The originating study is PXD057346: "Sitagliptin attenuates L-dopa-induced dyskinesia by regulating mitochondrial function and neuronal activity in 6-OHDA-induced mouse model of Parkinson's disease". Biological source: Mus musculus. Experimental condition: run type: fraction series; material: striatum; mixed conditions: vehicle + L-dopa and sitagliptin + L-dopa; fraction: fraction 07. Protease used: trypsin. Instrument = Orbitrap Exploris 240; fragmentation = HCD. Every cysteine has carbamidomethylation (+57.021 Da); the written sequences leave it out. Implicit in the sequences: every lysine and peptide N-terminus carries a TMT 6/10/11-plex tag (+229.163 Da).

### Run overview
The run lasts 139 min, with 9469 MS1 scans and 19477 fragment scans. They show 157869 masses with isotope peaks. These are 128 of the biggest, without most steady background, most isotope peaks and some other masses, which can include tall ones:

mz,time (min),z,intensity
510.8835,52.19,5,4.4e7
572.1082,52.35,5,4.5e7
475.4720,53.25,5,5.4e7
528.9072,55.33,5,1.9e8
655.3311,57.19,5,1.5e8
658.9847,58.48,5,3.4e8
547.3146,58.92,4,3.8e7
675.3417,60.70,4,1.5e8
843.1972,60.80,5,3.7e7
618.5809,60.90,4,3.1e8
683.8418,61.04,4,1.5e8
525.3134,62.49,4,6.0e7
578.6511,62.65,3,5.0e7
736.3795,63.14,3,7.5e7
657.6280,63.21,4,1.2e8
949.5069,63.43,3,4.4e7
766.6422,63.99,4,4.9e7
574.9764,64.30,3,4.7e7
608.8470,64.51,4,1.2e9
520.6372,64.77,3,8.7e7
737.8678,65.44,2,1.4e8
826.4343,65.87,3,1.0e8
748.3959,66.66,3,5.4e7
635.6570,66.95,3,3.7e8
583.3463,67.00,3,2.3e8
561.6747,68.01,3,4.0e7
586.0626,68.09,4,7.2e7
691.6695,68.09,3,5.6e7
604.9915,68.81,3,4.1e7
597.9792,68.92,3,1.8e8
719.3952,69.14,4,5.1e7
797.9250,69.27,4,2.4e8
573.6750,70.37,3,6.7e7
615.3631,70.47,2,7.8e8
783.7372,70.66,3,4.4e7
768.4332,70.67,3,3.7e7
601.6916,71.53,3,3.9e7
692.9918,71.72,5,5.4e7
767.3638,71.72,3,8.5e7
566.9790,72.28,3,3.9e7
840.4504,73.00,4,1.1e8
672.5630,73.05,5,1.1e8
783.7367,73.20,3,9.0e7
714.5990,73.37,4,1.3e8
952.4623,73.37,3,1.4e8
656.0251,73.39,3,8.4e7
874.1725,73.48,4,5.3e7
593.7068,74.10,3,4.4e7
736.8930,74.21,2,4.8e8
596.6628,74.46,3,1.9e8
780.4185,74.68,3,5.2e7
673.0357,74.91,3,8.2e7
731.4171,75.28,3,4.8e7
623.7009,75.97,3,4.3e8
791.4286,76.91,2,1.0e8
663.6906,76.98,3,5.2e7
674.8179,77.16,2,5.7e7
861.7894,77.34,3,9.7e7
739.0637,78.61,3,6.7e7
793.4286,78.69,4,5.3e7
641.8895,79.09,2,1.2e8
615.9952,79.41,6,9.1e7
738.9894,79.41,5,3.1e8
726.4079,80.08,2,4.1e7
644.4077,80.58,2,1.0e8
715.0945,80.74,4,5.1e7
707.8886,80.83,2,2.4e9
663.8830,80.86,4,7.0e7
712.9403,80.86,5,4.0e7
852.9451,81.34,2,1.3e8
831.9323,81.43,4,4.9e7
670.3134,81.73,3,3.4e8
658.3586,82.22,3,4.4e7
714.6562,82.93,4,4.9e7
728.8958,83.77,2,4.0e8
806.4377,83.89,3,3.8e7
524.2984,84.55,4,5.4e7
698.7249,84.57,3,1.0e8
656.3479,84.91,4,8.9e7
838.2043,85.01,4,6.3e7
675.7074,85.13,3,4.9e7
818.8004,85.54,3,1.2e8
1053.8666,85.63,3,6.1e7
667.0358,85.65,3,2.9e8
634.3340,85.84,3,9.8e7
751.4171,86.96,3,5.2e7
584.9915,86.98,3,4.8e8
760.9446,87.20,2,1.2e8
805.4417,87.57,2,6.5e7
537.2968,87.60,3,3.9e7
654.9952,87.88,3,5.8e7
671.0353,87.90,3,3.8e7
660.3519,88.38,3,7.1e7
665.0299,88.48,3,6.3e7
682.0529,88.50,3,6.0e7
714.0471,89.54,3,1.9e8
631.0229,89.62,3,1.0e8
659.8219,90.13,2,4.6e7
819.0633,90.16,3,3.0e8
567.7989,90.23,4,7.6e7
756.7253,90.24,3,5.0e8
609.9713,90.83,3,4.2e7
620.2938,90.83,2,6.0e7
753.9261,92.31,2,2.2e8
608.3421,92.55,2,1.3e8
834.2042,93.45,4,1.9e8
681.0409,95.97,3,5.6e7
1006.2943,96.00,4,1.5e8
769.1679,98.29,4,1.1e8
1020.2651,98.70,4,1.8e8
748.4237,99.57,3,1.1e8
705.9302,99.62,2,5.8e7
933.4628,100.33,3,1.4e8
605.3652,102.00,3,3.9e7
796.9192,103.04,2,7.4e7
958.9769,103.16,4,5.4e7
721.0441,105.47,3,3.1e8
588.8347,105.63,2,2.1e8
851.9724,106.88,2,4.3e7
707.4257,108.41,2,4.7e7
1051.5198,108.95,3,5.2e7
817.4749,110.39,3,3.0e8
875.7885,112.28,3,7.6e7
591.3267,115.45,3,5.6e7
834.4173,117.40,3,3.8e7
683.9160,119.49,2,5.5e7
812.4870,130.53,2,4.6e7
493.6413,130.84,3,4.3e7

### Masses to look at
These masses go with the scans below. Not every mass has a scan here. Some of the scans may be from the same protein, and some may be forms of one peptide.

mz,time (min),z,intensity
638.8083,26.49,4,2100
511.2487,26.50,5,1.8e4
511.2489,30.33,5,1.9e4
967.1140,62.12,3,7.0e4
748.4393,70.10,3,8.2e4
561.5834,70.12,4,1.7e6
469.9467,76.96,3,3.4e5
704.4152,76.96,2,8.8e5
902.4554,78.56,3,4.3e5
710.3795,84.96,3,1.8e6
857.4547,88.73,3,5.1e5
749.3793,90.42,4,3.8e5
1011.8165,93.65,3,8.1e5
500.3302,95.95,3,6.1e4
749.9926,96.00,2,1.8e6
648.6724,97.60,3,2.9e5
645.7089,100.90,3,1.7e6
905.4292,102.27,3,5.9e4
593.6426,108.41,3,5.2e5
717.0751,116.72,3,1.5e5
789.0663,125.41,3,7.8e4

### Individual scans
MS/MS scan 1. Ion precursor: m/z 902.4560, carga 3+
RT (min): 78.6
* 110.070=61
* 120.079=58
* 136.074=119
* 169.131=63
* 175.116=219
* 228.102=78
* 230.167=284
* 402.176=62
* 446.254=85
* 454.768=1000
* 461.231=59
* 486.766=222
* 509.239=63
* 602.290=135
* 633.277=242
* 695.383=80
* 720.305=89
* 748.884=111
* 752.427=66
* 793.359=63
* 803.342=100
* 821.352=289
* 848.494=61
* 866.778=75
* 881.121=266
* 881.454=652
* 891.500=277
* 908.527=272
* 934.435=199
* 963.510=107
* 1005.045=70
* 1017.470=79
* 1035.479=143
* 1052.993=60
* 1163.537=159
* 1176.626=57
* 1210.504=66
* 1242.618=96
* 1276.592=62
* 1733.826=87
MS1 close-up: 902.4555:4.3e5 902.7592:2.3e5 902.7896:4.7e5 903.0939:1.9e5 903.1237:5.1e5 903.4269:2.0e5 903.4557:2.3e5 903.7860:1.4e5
Proposed peptides:
- ACGDSTLTQITAGLDPVGRIQM(ox)R (highly likely, 90%)
Peak assignments: 175.116 y1, 486.766 y8++, 461.231 b2, 633.277 b4, 720.305 b5, 821.352 b6, 934.435 b7, 1035.479 b8, 1163.537 b9, 1733.826 b15, 908.527 y8-CH4SO, 454.768 y8-CH4SO++, 803.342 b6-H2O, 1017.470 b8-H2O, 793.359 a6, 881.121 precursor-CH4SO+++, 230.167 cleaved tag, 881.454 precursor-CH4SO+++ iso1

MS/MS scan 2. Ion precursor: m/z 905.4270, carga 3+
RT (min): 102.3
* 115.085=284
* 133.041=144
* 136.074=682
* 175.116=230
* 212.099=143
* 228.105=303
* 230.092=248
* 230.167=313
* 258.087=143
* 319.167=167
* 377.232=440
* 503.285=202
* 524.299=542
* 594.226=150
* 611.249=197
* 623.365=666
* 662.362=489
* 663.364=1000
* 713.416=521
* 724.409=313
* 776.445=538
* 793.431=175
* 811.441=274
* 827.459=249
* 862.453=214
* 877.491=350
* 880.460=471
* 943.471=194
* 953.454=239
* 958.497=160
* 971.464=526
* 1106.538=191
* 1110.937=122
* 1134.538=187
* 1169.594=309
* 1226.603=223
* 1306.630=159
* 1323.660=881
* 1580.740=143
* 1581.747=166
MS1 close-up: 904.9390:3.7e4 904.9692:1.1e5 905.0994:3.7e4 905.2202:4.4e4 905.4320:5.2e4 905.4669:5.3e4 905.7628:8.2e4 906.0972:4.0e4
Proposed peptides:
- FFVTSCYPCPGPNMNPIALGSR (almost certain, 99%)
Peak assignments: 175.116 y1, 319.167 y3, 503.285 y5, 713.416 y7, 827.459 y8, 958.497 y9, 1169.594 y11, 1226.603 y12, 1323.660 y13, 1580.740 y15, 377.232 b1, 524.299 b2, 623.365 b3, 724.409 b4, 811.441 b5, 971.464 b6, 1134.538 b7, 1306.630 y13-NH3, 793.431 b5-H2O, 953.454 b6-H2O, 943.471 a6, 1106.538 a7, 212.099 internal PN, 230.092 internal PC-CO, 258.087 internal PC, 611.249 internal PGPNMN, 133.041 immonium C(cam), 136.074 immonium Y, 230.167 cleaved tag, 1581.747 y15 iso1

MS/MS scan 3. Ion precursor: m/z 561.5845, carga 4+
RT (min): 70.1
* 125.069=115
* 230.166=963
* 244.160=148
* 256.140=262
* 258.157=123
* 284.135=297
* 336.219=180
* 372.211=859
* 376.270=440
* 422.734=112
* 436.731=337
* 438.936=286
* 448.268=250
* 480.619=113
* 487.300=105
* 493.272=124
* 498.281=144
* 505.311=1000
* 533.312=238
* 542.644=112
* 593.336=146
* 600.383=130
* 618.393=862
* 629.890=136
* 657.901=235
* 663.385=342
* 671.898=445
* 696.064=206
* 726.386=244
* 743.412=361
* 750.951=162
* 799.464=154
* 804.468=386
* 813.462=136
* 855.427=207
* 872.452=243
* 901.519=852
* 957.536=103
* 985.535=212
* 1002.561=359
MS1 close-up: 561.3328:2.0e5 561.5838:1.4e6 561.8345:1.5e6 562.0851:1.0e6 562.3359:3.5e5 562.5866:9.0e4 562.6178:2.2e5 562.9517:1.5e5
Proposed peptides:
- RELDELKPWIEK (almost certain, 99%)
Peak assignments: 376.270 y1, 505.311 y2, 618.393 y3, 804.468 y4, 901.519 y5, 629.890 y6++, 750.951 y8++, 258.157 b2++, 743.412 b4, 372.211 b4++, 872.452 b5, 436.731 b5++, 985.535 b6, 493.272 b6++, 671.898 b7++, 448.268 b7+++, 480.619 b8+++, 813.462 b9++, 542.644 b9+++, 487.300 y2-H2O, 600.383 y3-H2O, 799.464 y9-H2O++, 498.281 b2-NH3, 726.386 b4-NH3, 855.427 b5-NH3, 663.385 b7-NH3++, 957.536 a6, 256.140 internal PW-CO, 284.135 internal PW, 230.166 cleaved tag

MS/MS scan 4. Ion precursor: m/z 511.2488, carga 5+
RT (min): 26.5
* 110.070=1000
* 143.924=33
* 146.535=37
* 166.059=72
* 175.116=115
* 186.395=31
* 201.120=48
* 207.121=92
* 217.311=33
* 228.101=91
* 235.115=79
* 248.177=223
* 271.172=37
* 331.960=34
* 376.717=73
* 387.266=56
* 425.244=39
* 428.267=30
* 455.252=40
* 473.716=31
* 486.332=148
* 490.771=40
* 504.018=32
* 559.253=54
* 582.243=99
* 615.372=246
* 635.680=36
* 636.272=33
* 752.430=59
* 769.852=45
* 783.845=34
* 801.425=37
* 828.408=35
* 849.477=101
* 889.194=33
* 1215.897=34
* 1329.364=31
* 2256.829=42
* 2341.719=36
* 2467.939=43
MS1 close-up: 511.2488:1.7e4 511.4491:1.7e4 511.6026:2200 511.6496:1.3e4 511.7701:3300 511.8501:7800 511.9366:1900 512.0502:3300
Proposed peptides:
- HTDLDHECESIHPHEVVLR (highly likely, 90%)
Peak assignments: 175.116 y1, 387.266 y3, 486.332 y4, 615.372 y5, 752.430 y6, 376.717 y6++, 849.477 y7, 425.244 y7++, 783.845 b11++, 271.172 y2-NH3, 201.120 internal SI, 207.121 internal HP-CO, 235.115 internal HP, 110.070 immonium H

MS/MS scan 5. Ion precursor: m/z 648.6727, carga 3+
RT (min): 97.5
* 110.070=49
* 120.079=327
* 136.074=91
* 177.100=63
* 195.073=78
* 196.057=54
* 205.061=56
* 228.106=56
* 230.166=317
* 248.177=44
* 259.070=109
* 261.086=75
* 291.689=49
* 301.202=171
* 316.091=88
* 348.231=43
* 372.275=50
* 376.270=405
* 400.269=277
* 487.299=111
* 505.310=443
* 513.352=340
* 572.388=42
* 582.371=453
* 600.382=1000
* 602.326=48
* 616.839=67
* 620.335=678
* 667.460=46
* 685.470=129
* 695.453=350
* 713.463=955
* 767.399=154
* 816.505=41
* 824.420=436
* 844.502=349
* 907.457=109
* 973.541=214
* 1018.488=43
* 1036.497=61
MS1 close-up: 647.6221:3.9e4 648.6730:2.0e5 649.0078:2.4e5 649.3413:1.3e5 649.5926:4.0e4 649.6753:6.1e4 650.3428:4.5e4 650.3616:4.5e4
Proposed peptides:
- AVISLMEM(ox)GFDEK (almost certain, 99%)
Peak assignments: 376.270 y1, 505.310 y2, 620.335 y3, 767.399 y4, 824.420 y5, 301.202 b1, 400.269 b2, 513.352 b3, 600.382 b4, 713.463 b5, 844.502 b6, 973.541 b7, 487.299 y2-H2O, 602.326 y3-H2O, 907.457 y6-CH4SO, 1036.497 y7-CH4SO, 582.371 b4-H2O, 695.453 b5-H2O, 372.275 a2, 572.388 a4, 685.470 a5, 816.505 a6, 205.061 internal M(ox)G, 261.086 internal ME, 120.079 immonium F, 230.166 cleaved tag

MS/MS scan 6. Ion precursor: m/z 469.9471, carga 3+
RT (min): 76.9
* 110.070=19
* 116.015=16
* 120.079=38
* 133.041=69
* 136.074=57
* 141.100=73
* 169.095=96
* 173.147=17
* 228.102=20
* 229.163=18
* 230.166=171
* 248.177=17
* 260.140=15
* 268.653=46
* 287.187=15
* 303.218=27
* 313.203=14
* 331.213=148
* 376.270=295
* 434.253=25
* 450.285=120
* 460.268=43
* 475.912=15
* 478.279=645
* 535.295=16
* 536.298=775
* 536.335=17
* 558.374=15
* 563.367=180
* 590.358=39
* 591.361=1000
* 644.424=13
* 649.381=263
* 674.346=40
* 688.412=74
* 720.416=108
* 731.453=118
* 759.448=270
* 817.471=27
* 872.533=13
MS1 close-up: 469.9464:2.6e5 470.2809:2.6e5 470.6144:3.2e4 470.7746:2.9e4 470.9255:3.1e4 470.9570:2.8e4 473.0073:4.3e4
Proposed peptides:
- TFLPALCK (almost certain, 99%)
Peak assignments: 376.270 y1, 536.298 y2, 268.653 y2++, 649.381 y3, 720.416 y4, 817.471 y5, 331.213 b1, 478.279 b2, 591.361 b3, 688.412 b4, 759.448 b5, 872.533 b6, 260.140 y2-NH3++, 460.268 b2-H2O, 303.218 a1, 450.285 a2, 563.367 a3, 731.453 a5, 141.100 internal PA-CO, 169.095 internal PA, 120.079 immonium F, 133.041 immonium C(cam), 230.166 cleaved tag

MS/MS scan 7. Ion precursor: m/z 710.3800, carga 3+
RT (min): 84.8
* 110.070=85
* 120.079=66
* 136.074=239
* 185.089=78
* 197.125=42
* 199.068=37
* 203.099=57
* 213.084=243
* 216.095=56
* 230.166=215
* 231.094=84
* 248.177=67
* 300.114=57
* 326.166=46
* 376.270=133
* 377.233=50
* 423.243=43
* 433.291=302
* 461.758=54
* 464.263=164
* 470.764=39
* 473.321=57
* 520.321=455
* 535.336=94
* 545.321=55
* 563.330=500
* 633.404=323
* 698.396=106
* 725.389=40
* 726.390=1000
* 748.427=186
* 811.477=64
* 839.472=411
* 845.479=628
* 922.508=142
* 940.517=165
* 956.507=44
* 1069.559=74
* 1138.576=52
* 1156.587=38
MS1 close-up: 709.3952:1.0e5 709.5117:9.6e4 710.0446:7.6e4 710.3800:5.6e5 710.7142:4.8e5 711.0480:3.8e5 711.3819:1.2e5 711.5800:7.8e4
Proposed peptides:
- FSVYITESQPDLSGK (almost certain, 99%)
Peak assignments: 376.270 y1, 433.291 y2, 520.321 y3, 633.404 y4, 748.427 y5, 845.479 y6, 423.243 y6++, 377.233 b1, 464.263 b2, 563.330 b3, 726.390 b4, 839.472 b5, 940.517 b6, 1069.559 b7, 1156.587 b8, 956.507 y7-NH3, 545.321 b3-H2O, 922.508 b6-H2O, 1138.576 b8-H2O, 535.336 a3, 698.396 a4, 811.477 a5, 185.089 internal PD-CO, 203.099 internal TE-CO, 213.084 internal PD, 216.095 internal SQ, 231.094 internal TE, 326.166 internal PDL, 120.079 immonium F, 136.074 immonium Y, 230.166 cleaved tag

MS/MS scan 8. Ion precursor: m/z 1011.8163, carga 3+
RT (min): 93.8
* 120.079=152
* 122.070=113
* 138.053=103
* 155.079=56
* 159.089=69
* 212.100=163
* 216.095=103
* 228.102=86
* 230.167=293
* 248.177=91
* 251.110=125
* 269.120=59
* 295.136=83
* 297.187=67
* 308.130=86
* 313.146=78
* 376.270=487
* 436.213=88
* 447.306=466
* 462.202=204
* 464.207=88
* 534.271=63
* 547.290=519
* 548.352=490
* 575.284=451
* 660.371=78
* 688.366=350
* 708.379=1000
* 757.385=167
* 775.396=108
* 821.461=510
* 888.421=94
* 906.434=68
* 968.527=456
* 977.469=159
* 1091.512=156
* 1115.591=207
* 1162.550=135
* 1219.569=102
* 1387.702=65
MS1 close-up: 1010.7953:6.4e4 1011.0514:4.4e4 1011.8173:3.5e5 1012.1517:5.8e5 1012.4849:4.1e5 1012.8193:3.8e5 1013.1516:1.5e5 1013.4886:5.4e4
Proposed peptides:
- LHICAADGAEWLEEATEDTSVEK picked at isotope +1 (about even, 60%)
- TSTSTETRSSSSESSRSSSSQSHGK (less likely, 15%)
More than one sequence is compatible with the scan.
Peak assignments, assuming the first: 376.270 y1, 534.271 b8++, 1162.550 b19-H2O++, 159.089 immonium W

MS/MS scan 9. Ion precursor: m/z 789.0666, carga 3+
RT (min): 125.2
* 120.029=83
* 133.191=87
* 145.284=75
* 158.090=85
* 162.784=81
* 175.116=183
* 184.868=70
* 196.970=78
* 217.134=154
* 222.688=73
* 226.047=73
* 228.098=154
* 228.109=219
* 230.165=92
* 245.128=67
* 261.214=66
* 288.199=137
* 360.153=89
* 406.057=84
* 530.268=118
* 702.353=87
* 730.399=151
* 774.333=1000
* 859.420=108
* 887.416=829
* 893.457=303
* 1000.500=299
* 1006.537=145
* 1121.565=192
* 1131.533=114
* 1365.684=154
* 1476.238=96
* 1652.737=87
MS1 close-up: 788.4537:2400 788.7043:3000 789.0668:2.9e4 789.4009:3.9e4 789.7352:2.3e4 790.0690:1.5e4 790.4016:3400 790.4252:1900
Proposed peptides:
- GAGDEDLIMLDIYAIEELR (almost certain, 99%)
Peak assignments: 175.116 y1, 288.199 y2, 730.399 y6, 893.457 y7, 1006.537 y8, 1121.565 y9, 1365.684 y11, 530.268 b4, 774.333 b6, 887.416 b7, 1000.500 b8, 1131.533 b9, 158.090 y1-NH3, 859.420 a7, 217.134 internal IM-CO, 245.128 internal IM, 360.153 internal MLD, 230.165 cleaved tag

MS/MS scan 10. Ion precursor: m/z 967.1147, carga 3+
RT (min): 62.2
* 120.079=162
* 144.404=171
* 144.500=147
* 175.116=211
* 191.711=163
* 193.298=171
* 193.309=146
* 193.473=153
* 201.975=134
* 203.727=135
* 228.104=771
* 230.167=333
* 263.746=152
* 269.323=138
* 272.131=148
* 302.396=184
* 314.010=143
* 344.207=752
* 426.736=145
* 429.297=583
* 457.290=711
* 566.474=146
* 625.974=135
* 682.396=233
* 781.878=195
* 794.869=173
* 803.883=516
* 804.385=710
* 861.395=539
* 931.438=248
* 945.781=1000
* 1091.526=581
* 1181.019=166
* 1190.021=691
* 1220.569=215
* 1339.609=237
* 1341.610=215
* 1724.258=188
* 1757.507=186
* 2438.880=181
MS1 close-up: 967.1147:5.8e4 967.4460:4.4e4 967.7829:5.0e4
Proposed peptides:
- NIPQM(ox)SFDDTEREPEQTFSLNR (highly likely, 90%)
Peak assignments: 175.116 y1, 1091.526 y9, 1220.569 y10, 803.883 y13++, 861.395 y14++, 344.207 b1, 457.290 b2, 682.396 b4, 272.131 y2-NH3, 794.869 y13-H2O++, 429.297 a2, 945.781 precursor-CH4SO+++, 120.079 immonium F, 230.167 cleaved tag, 804.385 y13++ iso1

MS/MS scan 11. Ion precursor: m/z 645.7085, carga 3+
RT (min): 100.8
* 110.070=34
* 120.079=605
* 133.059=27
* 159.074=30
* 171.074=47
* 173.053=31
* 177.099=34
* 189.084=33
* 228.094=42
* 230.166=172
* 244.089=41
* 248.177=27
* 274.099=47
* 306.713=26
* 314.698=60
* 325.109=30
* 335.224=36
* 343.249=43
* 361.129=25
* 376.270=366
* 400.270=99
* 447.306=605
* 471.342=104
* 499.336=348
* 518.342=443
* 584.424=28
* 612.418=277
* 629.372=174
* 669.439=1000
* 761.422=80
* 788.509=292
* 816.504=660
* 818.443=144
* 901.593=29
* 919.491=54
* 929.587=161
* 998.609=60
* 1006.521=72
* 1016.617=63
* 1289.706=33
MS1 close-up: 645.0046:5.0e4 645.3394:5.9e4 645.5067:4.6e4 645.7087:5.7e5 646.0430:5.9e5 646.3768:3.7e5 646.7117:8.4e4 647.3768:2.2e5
Proposed peptides:
- LGVLGFLSTGDQAAK (almost certain, 99%)
Peak assignments: 376.270 y1, 447.306 y2, 518.342 y3, 761.422 y5, 818.443 y6, 919.491 y7, 1006.521 y8, 343.249 b1, 400.270 b2, 499.336 b3, 612.418 b4, 669.439 b5, 816.504 b6, 929.587 b7, 1016.617 b8, 1289.706 b11, 629.372 y4-NH3, 998.609 b8-H2O, 471.342 a3, 584.424 a4, 788.509 a6, 901.593 a7, 159.074 internal TG, 171.074 internal ST-H2O, 173.053 internal GD, 189.084 internal ST, 244.089 internal DQ, 274.099 internal TGD, 361.129 internal STGD, 120.079 immonium F, 230.166 cleaved tag

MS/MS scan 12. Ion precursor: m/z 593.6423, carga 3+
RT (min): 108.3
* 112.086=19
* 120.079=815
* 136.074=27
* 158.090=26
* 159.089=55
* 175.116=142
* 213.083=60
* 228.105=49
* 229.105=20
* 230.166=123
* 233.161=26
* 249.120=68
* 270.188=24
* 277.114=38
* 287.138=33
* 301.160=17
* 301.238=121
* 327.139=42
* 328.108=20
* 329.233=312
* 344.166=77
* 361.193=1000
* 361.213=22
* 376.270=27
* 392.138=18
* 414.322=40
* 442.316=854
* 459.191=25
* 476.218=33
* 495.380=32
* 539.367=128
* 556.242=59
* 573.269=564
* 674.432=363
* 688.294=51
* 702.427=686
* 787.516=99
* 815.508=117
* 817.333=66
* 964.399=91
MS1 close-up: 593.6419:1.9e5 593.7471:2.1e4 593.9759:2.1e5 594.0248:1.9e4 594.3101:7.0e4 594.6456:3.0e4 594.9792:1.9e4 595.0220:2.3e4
Proposed peptides:
- VLPYIFEDPDWR (almost certain, 99%)
Peak assignments: 175.116 y1, 361.193 y2, 476.218 y3, 573.269 y4, 287.138 y4++, 688.294 y5, 817.333 y6, 964.399 y7, 329.233 b1, 442.316 b2, 539.367 b3, 702.427 b4, 815.508 b5, 158.090 y1-NH3, 344.166 y2-NH3, 459.191 y3-NH3, 556.242 y4-NH3, 301.238 a1, 414.322 a2, 674.432 a4, 787.516 a5, 213.083 internal DP, 249.120 internal FE-CO, 277.114 internal FE, 328.108 internal DPD, 392.138 internal FED, 112.086 immonium R-NH3, 120.079 immonium F, 136.074 immonium Y, 159.089 immonium W, 230.166 cleaved tag

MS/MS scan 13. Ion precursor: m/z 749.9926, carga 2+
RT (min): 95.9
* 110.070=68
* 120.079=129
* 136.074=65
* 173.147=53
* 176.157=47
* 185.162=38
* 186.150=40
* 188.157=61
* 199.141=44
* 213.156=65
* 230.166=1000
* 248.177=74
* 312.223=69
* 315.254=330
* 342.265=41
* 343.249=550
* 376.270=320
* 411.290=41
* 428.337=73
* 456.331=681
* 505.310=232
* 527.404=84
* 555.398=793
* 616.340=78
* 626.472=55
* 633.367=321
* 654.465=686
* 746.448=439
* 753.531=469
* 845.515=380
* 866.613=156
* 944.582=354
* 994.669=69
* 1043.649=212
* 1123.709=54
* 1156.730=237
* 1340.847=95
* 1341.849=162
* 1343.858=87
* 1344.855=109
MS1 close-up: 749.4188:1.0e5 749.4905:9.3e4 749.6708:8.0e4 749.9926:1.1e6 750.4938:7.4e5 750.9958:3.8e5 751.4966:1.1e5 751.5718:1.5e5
Proposed peptides:
- ILVVVLQEK (almost certain, 99%)
Peak assignments: 376.270 y1, 505.310 y2, 633.367 y3, 746.448 y4, 845.515 y5, 944.582 y6, 1043.649 y7, 1156.730 y8, 343.249 b1, 456.331 b2, 555.398 b3, 654.465 b4, 753.531 b5, 866.613 b6, 994.669 b7, 1123.709 b8, 616.340 y3-NH3, 315.254 a1, 428.337 a2, 527.404 a3, 626.472 a4, 185.162 internal LV-CO, 199.141 internal VV, 213.156 internal LV, 312.223 internal LVV, 411.290 internal LVVV, 230.166 cleaved tag

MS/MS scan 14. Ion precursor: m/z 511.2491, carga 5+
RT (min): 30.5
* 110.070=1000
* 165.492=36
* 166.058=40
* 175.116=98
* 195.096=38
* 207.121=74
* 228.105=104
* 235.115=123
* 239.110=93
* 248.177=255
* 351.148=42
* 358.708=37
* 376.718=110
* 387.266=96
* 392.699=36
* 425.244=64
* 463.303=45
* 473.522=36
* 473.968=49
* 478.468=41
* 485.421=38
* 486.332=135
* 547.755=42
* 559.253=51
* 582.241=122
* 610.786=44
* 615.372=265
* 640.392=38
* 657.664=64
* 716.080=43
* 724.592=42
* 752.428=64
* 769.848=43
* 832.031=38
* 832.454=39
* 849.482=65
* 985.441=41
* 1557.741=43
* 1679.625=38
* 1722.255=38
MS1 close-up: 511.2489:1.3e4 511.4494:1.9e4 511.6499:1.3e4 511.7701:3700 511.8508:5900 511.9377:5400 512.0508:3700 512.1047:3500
Same precursor as scan 4, but 4 min later. Shared peaks include scan 4's y1, y3, y4, y5, y6, y6++, y7 and y7++.
Proposed peptides:
- HTDLDHECESIHPHEVVLR (highly likely, 90%)
Peak assignments: 175.116 y1, 387.266 y3, 486.332 y4, 615.372 y5, 752.428 y6, 376.718 y6++, 849.482 y7, 425.244 y7++, 832.454 y7-NH3, 207.121 internal HP-CO, 235.115 internal HP, 110.070 immonium H

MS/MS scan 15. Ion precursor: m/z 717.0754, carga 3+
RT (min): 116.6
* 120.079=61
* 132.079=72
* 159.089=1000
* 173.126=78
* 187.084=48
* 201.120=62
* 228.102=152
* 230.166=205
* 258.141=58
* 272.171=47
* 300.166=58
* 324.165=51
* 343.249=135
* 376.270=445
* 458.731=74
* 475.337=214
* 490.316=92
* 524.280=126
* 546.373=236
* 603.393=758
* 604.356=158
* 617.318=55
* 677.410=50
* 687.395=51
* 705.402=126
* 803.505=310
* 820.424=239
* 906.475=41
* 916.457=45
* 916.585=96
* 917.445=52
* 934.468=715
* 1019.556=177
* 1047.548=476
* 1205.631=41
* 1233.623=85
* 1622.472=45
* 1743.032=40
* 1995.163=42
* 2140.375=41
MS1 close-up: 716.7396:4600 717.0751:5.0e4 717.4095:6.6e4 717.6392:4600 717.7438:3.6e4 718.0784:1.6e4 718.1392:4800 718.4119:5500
Proposed peptides:
- IFNTN(deam)NLWISLGAVK (highly likely, 95%)
Peak assignments: 376.270 y1, 475.337 y2, 546.373 y3, 603.393 y4, 803.505 y6, 916.585 y7, 343.249 b1, 490.316 b2, 604.356 b3, 705.402 b4, 820.424 b5, 934.468 b6, 1047.548 b7, 1233.623 b8, 687.395 b4-H2O, 916.457 b6-H2O, 917.445 b6-NH3, 677.410 a4, 906.475 a6, 1019.556 a7, 1205.631 a8, 173.126 internal IS-CO, 201.120 internal IS, 258.141 internal SLG, 272.171 internal LW-CO, 300.166 internal LW, 120.079 immonium F, 159.089 immonium W, 230.166 cleaved tag

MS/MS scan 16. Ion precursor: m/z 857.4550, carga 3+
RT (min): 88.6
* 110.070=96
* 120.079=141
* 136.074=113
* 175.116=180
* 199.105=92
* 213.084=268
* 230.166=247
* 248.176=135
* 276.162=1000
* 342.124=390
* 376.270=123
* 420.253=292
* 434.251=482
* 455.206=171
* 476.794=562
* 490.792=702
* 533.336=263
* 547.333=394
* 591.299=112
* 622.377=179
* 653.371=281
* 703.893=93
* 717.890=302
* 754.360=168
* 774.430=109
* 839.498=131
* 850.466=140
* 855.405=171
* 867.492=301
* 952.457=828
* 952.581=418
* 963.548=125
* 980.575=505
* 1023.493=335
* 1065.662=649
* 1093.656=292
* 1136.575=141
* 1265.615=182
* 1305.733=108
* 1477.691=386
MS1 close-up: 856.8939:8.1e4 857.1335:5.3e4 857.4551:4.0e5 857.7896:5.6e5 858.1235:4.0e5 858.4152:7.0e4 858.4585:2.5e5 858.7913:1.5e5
Proposed peptides:
- GRPVPMLIPDELAPTYSLDTR (almost certain, 99%)
Peak assignments: 175.116 y1, 276.162 y2, 591.299 y5, 754.360 y6, 855.405 y7, 952.457 y8, 1023.493 y9, 1136.575 y10, 1265.615 y11, 1477.691 y13, 867.492 b6, 434.251 b6++, 980.575 b7, 490.792 b7++, 1093.656 b8, 547.333 b8++, 1305.733 b10, 653.371 b10++, 717.890 b11++, 774.430 b12++, 622.377 b4-NH3, 850.466 b6-NH3, 963.548 b7-NH3, 839.498 a6, 952.581 a7, 1065.662 a8, 199.105 internal PT, 213.084 internal PD, 342.124 internal PDE, 455.206 internal IPDE, 136.074 immonium Y, 230.166 cleaved tag

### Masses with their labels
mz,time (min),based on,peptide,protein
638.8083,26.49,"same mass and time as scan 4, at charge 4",HTDLDHECESIHPHEVVLR,Nlgn1
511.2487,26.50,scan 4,HTDLDHECESIHPHEVVLR,Nlgn1
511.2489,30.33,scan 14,HTDLDHECESIHPHEVVLR,Nlgn1
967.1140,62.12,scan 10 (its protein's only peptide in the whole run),NIPQM(ox)SFDDTEREPEQTFSLNR,Pithd1 (rests on one peptide)
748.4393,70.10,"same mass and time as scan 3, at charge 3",RELDELKPWIEK,Prpf3
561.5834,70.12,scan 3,RELDELKPWIEK,Prpf3
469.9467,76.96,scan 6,TFLPALCK,Hectd1
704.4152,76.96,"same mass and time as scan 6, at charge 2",TFLPALCK,Hectd1
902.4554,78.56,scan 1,ACGDSTLTQITAGLDPVGRIQM(ox)R,Gnb2
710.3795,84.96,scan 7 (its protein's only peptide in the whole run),FSVYITESQPDLSGK,Eif2b1 (rests on one peptide)
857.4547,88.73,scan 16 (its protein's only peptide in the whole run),GRPVPMLIPDELAPTYSLDTR,Eml2 (rests on one peptide)
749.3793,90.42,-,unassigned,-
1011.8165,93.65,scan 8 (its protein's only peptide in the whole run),LHICAADGAEWLEEATEDTSVEK picked at isotope +1 (uncertain),"Ubac1, if the peptide is right (rests on one peptide)"
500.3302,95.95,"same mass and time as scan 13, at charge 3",ILVVVLQEK,Bcas3
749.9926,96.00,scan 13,ILVVVLQEK,Bcas3
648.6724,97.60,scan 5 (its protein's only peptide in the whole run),AVISLMEM(ox)GFDEK,Ubac1 (rests on one peptide)
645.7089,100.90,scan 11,LGVLGFLSTGDQAAK,Nlgn1 (or a close relative)
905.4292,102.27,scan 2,FFVTSCYPCPGPNMNPIALGSR,Bcas3
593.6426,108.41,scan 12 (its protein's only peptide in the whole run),VLPYIFEDPDWR,Hid1 (rests on one peptide)
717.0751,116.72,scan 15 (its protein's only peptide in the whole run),IFNTN(deam)NLWISLGAVK,Ugp2 (rests on one peptide)
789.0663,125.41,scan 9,GAGDEDLIMLDIYAIEELR,Aars1

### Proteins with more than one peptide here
- Scans 2 and 13: 2 peptides of BCAS3 microtubule associated cell migration factor (Bcas3, Q8CCN5). These scans cover residues 196-204 and 217-238 of its 928 residues.
- Scans 4, 11 and 14: 2 peptides of Neuroligin-1 (Nlgn1, Q99K10). These scans cover residues 232-246 and 757-775 of its 843 residues. 1 of the peptides could also come from a close relative.